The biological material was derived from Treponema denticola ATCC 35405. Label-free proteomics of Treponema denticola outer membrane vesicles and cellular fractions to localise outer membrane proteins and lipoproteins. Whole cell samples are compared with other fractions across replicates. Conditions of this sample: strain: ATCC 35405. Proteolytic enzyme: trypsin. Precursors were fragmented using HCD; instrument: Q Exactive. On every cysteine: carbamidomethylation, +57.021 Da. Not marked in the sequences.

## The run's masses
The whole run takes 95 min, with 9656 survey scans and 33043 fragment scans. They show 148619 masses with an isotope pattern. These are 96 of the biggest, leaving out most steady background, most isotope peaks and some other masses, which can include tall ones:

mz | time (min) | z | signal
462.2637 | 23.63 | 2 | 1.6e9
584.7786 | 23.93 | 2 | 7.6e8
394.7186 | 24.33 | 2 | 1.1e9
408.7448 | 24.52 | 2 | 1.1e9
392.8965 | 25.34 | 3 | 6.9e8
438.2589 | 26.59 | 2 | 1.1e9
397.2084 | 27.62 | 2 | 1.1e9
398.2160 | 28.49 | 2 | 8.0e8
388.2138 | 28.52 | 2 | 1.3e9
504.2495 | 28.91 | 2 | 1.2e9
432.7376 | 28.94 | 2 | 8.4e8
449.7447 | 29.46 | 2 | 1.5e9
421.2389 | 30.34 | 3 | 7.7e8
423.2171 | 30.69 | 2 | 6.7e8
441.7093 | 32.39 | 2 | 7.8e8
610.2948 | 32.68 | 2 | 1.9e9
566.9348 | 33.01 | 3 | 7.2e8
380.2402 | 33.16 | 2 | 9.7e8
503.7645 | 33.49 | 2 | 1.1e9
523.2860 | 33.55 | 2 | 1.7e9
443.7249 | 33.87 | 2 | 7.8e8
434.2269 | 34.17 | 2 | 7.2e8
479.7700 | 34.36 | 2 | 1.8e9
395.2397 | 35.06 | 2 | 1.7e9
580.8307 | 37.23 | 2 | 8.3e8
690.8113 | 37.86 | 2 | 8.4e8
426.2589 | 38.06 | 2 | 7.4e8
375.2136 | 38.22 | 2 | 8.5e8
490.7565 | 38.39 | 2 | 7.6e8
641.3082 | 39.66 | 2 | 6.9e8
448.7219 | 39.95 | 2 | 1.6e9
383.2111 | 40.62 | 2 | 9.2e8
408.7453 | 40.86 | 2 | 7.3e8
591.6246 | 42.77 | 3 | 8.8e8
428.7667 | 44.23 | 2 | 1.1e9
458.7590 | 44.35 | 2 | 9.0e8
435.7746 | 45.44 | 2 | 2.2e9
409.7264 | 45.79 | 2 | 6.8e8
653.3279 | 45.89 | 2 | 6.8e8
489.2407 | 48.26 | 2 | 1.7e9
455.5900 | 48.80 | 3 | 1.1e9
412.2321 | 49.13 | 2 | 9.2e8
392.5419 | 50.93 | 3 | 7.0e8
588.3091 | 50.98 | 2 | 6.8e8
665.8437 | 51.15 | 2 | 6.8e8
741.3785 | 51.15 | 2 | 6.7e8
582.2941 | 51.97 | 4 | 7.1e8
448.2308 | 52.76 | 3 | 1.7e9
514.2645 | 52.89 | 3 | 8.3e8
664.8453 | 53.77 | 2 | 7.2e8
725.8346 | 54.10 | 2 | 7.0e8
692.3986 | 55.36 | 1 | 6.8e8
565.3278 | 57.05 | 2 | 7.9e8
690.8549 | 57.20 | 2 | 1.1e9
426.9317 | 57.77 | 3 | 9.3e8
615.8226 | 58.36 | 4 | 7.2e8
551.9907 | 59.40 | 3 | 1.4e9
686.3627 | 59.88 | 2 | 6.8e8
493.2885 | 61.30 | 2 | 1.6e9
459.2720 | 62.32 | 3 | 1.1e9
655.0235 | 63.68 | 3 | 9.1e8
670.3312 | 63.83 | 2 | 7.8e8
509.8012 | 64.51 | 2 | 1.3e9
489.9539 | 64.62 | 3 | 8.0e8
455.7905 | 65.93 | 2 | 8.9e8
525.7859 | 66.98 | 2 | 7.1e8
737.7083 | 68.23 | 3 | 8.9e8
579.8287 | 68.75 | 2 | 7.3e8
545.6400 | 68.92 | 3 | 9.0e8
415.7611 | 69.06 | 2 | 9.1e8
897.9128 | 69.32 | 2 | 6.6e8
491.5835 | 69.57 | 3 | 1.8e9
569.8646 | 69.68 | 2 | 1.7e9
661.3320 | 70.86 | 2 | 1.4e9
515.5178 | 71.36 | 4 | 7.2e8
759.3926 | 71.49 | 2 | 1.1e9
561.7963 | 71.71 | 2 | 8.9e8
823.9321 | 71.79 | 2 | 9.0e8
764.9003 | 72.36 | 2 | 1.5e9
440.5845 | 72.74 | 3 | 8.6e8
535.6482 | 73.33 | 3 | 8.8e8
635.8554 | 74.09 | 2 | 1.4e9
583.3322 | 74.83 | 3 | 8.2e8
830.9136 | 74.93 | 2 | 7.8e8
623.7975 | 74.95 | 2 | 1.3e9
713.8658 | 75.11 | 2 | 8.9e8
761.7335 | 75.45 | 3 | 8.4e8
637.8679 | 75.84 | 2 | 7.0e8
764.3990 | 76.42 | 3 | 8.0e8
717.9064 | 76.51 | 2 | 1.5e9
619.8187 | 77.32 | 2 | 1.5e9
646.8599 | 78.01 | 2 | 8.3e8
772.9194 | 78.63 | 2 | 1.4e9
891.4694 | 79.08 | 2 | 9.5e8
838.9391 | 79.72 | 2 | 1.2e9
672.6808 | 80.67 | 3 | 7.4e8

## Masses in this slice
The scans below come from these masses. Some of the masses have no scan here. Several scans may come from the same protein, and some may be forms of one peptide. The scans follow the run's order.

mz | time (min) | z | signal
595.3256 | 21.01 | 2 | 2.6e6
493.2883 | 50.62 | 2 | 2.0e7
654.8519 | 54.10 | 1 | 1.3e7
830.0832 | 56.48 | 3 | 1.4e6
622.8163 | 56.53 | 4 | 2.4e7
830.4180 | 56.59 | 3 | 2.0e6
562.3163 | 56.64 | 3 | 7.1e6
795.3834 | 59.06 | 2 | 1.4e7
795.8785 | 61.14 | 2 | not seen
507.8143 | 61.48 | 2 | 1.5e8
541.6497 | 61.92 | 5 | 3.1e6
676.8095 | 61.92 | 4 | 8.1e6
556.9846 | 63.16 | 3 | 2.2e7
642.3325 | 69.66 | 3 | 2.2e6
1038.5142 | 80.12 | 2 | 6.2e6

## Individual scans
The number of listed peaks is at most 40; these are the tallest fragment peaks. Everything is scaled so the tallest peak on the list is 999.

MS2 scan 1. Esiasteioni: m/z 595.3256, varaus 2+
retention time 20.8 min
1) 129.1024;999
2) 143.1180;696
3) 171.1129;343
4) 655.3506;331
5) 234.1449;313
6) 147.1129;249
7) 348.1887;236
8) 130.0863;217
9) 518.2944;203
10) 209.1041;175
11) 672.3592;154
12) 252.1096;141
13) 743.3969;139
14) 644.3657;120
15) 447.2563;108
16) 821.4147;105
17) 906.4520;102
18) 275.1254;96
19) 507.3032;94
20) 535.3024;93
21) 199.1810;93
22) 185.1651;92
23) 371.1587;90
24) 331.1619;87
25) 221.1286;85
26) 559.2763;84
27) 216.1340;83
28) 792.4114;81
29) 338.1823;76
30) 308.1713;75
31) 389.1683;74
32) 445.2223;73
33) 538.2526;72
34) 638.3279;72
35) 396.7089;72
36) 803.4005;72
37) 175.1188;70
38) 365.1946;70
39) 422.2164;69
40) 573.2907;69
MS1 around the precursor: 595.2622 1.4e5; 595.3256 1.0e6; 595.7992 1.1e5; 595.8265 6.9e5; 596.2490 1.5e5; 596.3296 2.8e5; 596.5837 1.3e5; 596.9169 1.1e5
Proposed sequence: AVINHHAVNSK (almost certain)
Identified fragments:
- 129.1024: y1-H2O
- 130.0863: y1-NH3
- 143.1180: a2
- 147.1129: y1
- 171.1129: b2
- 209.1041: internal HA
- 216.1340: y2-H2O
- 234.1449: y2
- 252.1096: internal NH
- 275.1254: internal HH
- 308.1713: internal HAV
- 331.1619: y3-NH3
- 348.1887: y3
- 365.1946: internal INH
- 389.1683: internal NHH
- 396.7089: y7++
- 422.2164: internal HAVN
- 445.2223: y8-NH3++
- 447.2563: y4
- 507.3032: a5
- 518.2944: y5
- 535.3024: b5
- 638.3279: y6-NH3
- 644.3657: a6
- 655.3506: y6
- 672.3592: b6
- 743.3969: b7
- 792.4114: y7
- 906.4520: y8

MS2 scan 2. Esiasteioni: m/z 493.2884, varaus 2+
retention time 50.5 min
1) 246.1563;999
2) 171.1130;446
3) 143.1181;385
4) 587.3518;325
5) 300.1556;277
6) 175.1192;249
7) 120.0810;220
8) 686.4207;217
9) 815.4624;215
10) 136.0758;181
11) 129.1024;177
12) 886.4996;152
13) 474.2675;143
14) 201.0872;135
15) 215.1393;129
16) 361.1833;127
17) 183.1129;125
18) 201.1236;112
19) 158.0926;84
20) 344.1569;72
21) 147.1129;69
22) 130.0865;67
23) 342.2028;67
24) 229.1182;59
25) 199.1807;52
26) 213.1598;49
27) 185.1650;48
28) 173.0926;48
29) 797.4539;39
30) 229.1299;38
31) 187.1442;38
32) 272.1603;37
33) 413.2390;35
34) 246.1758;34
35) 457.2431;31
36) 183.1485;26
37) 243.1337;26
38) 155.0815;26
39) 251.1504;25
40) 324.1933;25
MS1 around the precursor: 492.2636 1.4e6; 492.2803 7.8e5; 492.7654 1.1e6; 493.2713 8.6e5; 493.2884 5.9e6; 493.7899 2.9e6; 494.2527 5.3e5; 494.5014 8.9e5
Proposed sequence: VAEVLIDAR (almost certain)
Identified fragments:
- 143.1181: a2
- 158.0926: y1-NH3
- 171.1130: b2
- 173.0926: internal AE-CO
- 175.1192: y1
- 185.1650: internal VL-CO
- 201.0872: internal AE
- 201.1236: internal EV-CO
- 213.1598: internal VL
- 229.1182: internal EV
- 229.1299: y2-NH3
- 246.1563: y2
- 272.1603: a3
- 300.1556: b3
- 324.1933: internal EVL-H2O
- 342.2028: internal EVL
- 344.1569: y3-NH3
- 361.1833: y3
- 413.2390: internal AEVL
- 457.2431: y4-NH3
- 474.2675: y4
- 587.3518: y5
- 686.4207: y6
- 797.4539: y7-H2O
- 815.4624: y7
- 886.4996: y8

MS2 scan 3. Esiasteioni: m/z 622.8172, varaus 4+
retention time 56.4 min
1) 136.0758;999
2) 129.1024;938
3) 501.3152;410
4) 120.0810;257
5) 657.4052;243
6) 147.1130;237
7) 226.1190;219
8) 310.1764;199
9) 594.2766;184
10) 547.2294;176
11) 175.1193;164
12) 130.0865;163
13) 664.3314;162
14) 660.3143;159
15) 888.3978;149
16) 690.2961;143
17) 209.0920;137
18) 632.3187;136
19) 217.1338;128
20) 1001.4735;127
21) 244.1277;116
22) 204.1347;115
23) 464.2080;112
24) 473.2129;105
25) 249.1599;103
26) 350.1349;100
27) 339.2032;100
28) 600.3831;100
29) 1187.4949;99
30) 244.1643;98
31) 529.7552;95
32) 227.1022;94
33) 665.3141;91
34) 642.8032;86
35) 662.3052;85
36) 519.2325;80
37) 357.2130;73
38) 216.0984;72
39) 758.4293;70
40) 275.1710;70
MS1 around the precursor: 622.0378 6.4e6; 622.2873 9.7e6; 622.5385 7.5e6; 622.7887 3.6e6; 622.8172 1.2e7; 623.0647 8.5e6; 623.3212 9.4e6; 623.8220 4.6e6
Proposed sequence: AETHNHPSAIEPFGGANTGVGGVIR (highly likely)
Identified fragments:
- 120.0810: imm(F)
- 175.1193: y1
- 464.2080: b9-H2O++
- 473.2129: b9++
- 501.3152: y5
- 529.7552: b10++
- 594.2766: b11++
- 600.3831: y6
- 642.8032: b12++
- 657.4052: y7
- 662.3052: a6
- 690.2961: b6
Probably co-isolated: CRETIYGEYIFDHHPEYAGK [z=4] - y1 147.1130, y2 204.1347, y3 275.1710, b4 547.2294, b5 660.3143, y6 664.3314

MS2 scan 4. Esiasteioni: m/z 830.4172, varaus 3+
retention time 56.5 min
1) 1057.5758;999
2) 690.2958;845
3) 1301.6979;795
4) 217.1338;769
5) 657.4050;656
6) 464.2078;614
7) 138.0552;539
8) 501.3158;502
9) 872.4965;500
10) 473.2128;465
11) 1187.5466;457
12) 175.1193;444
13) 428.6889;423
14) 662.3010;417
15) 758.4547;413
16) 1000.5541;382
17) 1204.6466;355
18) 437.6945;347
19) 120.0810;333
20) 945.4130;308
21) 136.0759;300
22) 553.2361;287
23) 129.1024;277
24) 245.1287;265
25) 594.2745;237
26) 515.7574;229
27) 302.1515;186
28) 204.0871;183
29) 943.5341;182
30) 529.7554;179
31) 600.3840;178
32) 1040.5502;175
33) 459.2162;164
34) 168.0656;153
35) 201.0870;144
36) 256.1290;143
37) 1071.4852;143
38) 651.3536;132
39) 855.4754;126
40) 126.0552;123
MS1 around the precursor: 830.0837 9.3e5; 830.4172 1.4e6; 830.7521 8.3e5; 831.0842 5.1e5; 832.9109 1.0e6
Proposed sequence: AETHNHPSAIEPFGGANTGVGGVIR at M+1 (almost certain)
Identified fragments:
- 120.0810: imm(F)
- 175.1193: y1
- 201.0870: b2
- 217.1338: internal PF-CO
- 245.1287: internal PF
- 256.1290: internal PSA
- 302.1515: internal PFG
- 428.6889: b8-H2O++
- 437.6945: b8++
- 464.2078: b9-H2O++
- 473.2128: b9++
- 501.3158: y5
- 529.7554: b10++
- 553.2361: b5
- 594.2745: b11++
- 600.3840: y6
- 651.3536: y14++
- 657.4050: y7
- 662.3010: a6
- 690.2958: b6
- 758.4547: y8
- 855.4754: y9-NH3
- 872.4965: y9
- 943.5341: y10
- 945.4130: b9
- 1000.5541: y11
- 1040.5502: y12-NH3
- 1057.5758: y12
- 1187.5466: b11
- 1204.6466: y13
- 1301.6979: y14

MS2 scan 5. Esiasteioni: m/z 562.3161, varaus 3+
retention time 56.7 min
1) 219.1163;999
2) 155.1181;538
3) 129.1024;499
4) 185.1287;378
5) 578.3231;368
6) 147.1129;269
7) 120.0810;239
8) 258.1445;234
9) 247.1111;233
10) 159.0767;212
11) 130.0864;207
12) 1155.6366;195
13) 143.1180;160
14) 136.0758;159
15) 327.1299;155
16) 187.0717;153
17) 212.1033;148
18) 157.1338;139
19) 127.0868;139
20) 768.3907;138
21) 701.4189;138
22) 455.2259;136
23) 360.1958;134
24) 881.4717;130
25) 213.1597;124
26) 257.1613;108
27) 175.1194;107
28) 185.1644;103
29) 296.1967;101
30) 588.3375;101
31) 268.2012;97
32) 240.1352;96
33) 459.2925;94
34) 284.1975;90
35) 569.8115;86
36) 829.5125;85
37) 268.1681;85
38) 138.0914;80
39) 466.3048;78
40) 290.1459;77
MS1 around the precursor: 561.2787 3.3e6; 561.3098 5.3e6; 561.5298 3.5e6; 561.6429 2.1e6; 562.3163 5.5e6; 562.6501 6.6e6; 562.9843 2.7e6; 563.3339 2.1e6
Proposed sequence: M[Oxidation]VIAVPNDKLEALQK (almost certain)
Identified fragments:
- 129.1024: y1-H2O
- 130.0864: y1-NH3
- 138.0914: y2++
- 147.1129: y1
- 157.1338: internal IA-CO
- 185.1287: internal IA
- 185.1644: internal VI-CO
- 212.1033: internal PN
- 213.1597: internal VI
- 219.1163: a2
- 247.1111: b2
- 257.1613: y2-H2O
- 258.1445: y2-NH3
- 268.1681: internal AVP
- 284.1975: internal VIA
- 296.1967: b3-CH4SO
- 327.1299: internal PND
- 360.1958: b3
- 455.2259: internal PNDK
- 459.2925: y4
- 466.3048: b5-CH4SO
- 569.8115: y10-NH3++
- 578.3231: y10++
- 588.3375: y5
- 701.4189: y6
- 829.5125: y7
- 1155.6366: y10

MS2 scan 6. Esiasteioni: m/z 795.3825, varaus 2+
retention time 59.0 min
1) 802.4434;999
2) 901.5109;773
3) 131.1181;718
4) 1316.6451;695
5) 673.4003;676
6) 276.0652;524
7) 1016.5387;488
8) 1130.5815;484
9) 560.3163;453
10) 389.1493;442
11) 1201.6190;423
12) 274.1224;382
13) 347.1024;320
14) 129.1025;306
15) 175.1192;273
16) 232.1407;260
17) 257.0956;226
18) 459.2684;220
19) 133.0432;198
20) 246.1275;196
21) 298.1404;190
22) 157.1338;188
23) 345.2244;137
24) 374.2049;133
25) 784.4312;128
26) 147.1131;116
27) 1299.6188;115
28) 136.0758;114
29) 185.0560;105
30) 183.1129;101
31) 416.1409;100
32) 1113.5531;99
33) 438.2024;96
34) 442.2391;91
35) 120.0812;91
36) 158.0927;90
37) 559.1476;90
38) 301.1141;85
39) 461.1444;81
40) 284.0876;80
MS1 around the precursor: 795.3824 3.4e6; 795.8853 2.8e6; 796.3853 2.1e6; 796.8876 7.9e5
Proposed sequence: LCDANDVELTNLGR (almost certain)
Identified fragments:
- 133.0432: imm(C(cam))
- 158.0927: y1-NH3
- 175.1192: y1
- 232.1407: y2
- 246.1275: a2
- 274.1224: b2
- 276.0652: internal CD
- 301.1141: internal DAN
- 345.2244: y3
- 347.1024: internal CDA
- 389.1493: b3
- 416.1409: internal DAND
- 442.2391: y4-NH3
- 459.2684: y4
- 461.1444: internal CDAN
- 560.3163: y5
- 673.4003: y6
- 784.4312: y7-H2O
- 802.4434: y7
- 901.5109: y8
- 1016.5387: y9
- 1113.5531: y10-NH3
- 1130.5815: y10
- 1201.6190: y11
- 1299.6188: y12-NH3
- 1316.6451: y12

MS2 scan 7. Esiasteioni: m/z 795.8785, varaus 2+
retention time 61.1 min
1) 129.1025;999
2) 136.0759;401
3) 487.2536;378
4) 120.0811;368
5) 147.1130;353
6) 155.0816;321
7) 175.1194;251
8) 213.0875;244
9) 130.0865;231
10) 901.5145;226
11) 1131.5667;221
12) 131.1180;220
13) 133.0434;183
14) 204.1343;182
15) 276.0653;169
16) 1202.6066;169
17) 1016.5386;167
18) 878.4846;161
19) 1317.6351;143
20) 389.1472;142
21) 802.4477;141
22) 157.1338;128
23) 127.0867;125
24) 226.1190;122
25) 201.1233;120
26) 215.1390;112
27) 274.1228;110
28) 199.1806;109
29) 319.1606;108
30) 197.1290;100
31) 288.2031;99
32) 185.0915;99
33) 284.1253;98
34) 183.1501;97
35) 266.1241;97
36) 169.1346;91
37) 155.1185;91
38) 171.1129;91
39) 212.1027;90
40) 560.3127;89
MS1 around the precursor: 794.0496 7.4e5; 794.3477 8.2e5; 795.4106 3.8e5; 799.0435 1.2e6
Relative to scan 6, the neutral mass is about 0.99 Da heavier. Shared peaks include that scan's b2, b3, y1, y5, y7, y8 and y9. Shifted by that mass: that scan's y10 to 1131.5667, y11 to 1202.6066, y12 to 1317.6351.
Proposed sequence: LCDAN[Deamidated]DVELTNLGR (almost certain)
Identified fragments:
- 133.0434: imm(C(cam))
- 175.1194: y1
- 274.1228: b2
- 389.1472: b3
- 560.3127: y5
- 802.4477: y7
- 901.5145: y8
- 1016.5386: y9
- 1131.5667: y10
- 1202.6066: y11
- 1317.6351: y12

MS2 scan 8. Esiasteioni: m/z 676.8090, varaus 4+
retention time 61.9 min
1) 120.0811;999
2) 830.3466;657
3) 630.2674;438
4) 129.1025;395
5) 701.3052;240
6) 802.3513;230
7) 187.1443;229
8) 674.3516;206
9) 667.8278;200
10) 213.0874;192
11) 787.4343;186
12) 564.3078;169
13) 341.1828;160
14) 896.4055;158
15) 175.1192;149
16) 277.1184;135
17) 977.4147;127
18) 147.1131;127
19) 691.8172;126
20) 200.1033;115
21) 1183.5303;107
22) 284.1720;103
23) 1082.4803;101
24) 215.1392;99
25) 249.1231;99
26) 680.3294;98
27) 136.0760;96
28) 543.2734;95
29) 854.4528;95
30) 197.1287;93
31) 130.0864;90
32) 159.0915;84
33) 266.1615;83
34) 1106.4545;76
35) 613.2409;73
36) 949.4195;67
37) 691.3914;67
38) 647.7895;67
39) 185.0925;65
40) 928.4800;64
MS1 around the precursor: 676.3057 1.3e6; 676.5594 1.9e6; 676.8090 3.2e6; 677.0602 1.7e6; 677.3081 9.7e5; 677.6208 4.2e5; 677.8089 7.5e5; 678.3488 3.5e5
Proposed sequence: RPCTDAEFETIAQTWSEHCVHK at M+2 (almost certain)
Identified fragments:
- 120.0811: imm(F)
- 129.1025: y1-H2O
- 130.0864: y1-NH3
- 147.1131: y1
- 159.0915: imm(W)
- 187.1443: internal TI-CO
- 197.1287: internal TI-H2O
- 200.1033: internal AQ
- 215.1392: internal TI
- 249.1231: internal EF-CO
- 266.1615: y2-H2O
- 277.1184: internal EF
- 284.1720: y2
- 543.2734: y4
- 613.2409: b5-NH3
- 630.2674: b5
- 647.7895: y10-NH3++
- 680.3294: y5
- 691.8172: y11++
- 701.3052: b6
- 802.3513: b14-NH3++
- 830.3466: b7
- 896.4055: y7
- 949.4195: a8
- 977.4147: b8
- 1082.4803: y8
- 1106.4545: b9
- 1183.5303: y9

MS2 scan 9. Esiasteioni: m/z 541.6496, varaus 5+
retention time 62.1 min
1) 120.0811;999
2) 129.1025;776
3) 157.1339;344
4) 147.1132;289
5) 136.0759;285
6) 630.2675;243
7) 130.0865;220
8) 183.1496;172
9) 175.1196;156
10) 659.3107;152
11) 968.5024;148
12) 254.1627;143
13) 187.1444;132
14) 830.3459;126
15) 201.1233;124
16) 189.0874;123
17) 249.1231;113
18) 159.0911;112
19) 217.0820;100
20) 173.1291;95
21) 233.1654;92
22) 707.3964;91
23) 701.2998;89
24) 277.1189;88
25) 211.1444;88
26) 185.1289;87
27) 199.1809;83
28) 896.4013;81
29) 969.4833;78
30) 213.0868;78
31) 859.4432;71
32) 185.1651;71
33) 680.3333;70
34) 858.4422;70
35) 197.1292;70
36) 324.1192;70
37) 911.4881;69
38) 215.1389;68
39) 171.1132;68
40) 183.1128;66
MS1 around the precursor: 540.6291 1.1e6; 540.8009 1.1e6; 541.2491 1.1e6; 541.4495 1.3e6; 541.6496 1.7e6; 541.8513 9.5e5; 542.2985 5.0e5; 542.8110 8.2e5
Proposed sequence: RPCTDAEFETIAQTWSEHCVHK at M+2 (highly likely)
Identified fragments:
- 120.0811: imm(F)
- 129.1025: y1-H2O
- 130.0865: y1-NH3
- 147.1132: y1
- 159.0911: imm(W)
- 254.1627: b2
- 630.2675: b5
- 680.3333: y5
- 701.2998: b6
- 830.3459: b7
- 896.4013: y7

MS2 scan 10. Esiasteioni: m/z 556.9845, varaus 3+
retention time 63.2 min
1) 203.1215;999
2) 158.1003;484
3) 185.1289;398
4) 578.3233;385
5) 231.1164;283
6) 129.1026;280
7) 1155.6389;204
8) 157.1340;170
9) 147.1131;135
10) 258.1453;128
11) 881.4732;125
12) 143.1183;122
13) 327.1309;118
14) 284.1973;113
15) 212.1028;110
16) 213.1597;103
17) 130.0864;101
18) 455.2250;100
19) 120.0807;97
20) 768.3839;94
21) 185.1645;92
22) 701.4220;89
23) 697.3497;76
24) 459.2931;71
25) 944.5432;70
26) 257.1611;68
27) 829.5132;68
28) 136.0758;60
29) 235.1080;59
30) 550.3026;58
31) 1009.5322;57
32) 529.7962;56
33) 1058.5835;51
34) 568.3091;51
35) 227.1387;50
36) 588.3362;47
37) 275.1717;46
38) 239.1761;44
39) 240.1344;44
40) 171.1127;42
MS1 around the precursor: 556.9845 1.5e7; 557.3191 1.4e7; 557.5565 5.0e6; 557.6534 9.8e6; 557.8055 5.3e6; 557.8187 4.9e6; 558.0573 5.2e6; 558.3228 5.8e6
Compared with scan 5, the neutral mass is about 15.99 Da lighter. Recurring here: that scan's y1, y4, y5, y6, y7, y10 and y10++. Moved by the same mass: that scan's b2 to 231.1164.
Proposed sequence: MVIAVPNDKLEALQK (almost certain)
Identified fragments:
- 129.1026: y1-H2O
- 130.0864: y1-NH3
- 143.1183: internal AV-CO
- 147.1131: y1
- 157.1340: internal IA-CO
- 171.1127: internal AV
- 185.1289: internal IA
- 185.1645: internal VI-CO
- 203.1215: a2
- 212.1028: internal PN
- 213.1597: internal VI
- 231.1164: b2
- 257.1611: y2-H2O
- 258.1453: y2-NH3
- 275.1717: y2
- 284.1973: internal VIA
- 327.1309: internal PND
- 455.2250: internal PNDK
- 459.2931: y4
- 529.7962: y9++
- 568.3091: internal PNDKL
- 578.3233: y10++
- 588.3362: y5
- 697.3497: internal PNDKLE
- 701.4220: y6
- 829.5132: y7
- 944.5432: y8
- 1058.5835: y9
- 1155.6389: y10

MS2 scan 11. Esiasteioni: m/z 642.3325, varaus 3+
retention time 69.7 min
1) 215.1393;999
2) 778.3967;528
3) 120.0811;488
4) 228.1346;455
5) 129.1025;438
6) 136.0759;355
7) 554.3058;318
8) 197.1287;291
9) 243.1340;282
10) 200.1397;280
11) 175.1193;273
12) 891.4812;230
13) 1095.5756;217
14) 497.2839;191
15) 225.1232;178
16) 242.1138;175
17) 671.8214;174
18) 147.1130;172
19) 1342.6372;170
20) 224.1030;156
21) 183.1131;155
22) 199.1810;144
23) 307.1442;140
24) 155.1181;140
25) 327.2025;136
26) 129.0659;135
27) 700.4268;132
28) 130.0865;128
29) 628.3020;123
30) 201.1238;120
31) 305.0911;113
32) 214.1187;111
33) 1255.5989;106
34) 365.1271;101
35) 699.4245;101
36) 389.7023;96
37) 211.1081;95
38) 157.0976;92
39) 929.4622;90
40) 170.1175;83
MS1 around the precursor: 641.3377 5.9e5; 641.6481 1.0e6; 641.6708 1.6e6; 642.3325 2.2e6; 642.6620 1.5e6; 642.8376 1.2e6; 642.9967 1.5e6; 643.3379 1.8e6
Proposed sequence: EIINLSCGFLHSGPPQR (highly likely)
Identified fragments:
- 120.0811: imm(F)
- 175.1193: y1
- 183.1131: internal LS-H2O
- 200.1397: internal IN-CO
- 201.1238: internal LS
- 215.1393: a2
- 224.1030: internal SGP-H2O
- 225.1232: b2-H2O
- 228.1346: internal IN
- 242.1138: internal SGP
- 243.1340: b2
- 305.0911: internal SCG
- 365.1271: internal CGF
- 389.7023: y7++
- 497.2839: y4
- 554.3058: y5
- 628.3020: y11++
- 671.8214: y12++
- 778.3967: y7
- 891.4812: y8
- 1095.5756: y10
- 1255.5989: y11
- 1342.6372: y12

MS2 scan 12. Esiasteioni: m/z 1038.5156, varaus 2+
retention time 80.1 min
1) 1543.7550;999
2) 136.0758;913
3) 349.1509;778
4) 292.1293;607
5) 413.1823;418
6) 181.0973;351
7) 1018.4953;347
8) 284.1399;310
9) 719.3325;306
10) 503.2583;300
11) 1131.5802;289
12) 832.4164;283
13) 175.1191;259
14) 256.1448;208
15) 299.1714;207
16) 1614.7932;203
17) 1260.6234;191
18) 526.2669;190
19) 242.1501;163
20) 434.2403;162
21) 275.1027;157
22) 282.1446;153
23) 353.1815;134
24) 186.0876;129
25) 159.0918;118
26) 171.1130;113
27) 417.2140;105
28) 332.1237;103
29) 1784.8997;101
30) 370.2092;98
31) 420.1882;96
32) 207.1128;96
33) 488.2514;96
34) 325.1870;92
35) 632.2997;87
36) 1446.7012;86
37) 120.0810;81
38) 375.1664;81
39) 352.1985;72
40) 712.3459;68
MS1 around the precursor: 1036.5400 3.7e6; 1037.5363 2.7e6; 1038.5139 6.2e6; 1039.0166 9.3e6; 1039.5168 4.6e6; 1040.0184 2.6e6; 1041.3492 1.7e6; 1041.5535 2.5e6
Proposed sequence: YQGLAPWELWLSEAQER (almost certain)
Identified fragments:
- 136.0758: imm(Y)
- 159.0918: imm(W)
- 171.1130: internal GL
- 175.1191: y1
- 186.0876: internal QG
- 242.1501: internal GLA
- 256.1448: internal PW-CO
- 275.1027: b2-NH3
- 284.1399: internal PW
- 292.1293: b2
- 299.1714: internal QGL
- 332.1237: b3-NH3
- 349.1509: b3
- 370.2092: internal QGLA
- 413.1823: internal PWE
- 503.2583: y4
- 526.2669: internal PWEL
- 632.2997: y5
- 712.3459: internal PWELW
- 719.3325: y6
- 832.4164: y7
- 1018.4953: y8
- 1131.5802: y9
- 1260.6234: y10
- 1446.7012: y11
- 1543.7550: y12
- 1614.7932: y13
- 1784.8997: y15

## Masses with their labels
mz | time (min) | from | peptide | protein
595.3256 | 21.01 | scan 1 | AVINHHAVNSK | purL
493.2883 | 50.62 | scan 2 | VAEVLIDAR | purL
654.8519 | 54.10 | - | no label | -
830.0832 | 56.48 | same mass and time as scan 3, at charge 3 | AETHNHPSAIEPFGGANTGVGGVIR | purL
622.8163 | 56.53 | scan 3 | AETHNHPSAIEPFGGANTGVGGVIR | purL
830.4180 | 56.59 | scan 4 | AETHNHPSAIEPFGGANTGVGGVIR at M+1 | purL
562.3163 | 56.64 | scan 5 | M[Oxidation]VIAVPNDKLEALQK | purL
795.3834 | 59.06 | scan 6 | LCDANDVELTNLGR | purL
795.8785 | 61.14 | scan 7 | LCDAN[Deamidated]DVELTNLGR | purL
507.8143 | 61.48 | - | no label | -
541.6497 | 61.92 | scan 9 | RPCTDAEFETIAQTWSEHCVHK at M+2 | purL
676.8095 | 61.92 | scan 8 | RPCTDAEFETIAQTWSEHCVHK at M+2 | purL
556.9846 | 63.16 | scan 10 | MVIAVPNDKLEALQK | purL
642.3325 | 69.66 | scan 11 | EIINLSCGFLHSGPPQR | purL
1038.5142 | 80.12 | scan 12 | YQGLAPWELWLSEAQER | purL

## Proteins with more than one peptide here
- Scans 1, 2, 3, 4, 5, 6, 7, 8, 9, 10, 11 and 12: 8 peptides of Phosphoribosylformylglycinamidine synthase subunit PurL (purL, Q73N76). These scans cover residues 34-55, 124-148, 290-298, 338-383, 398-414 and 444-454 of its 766 residues.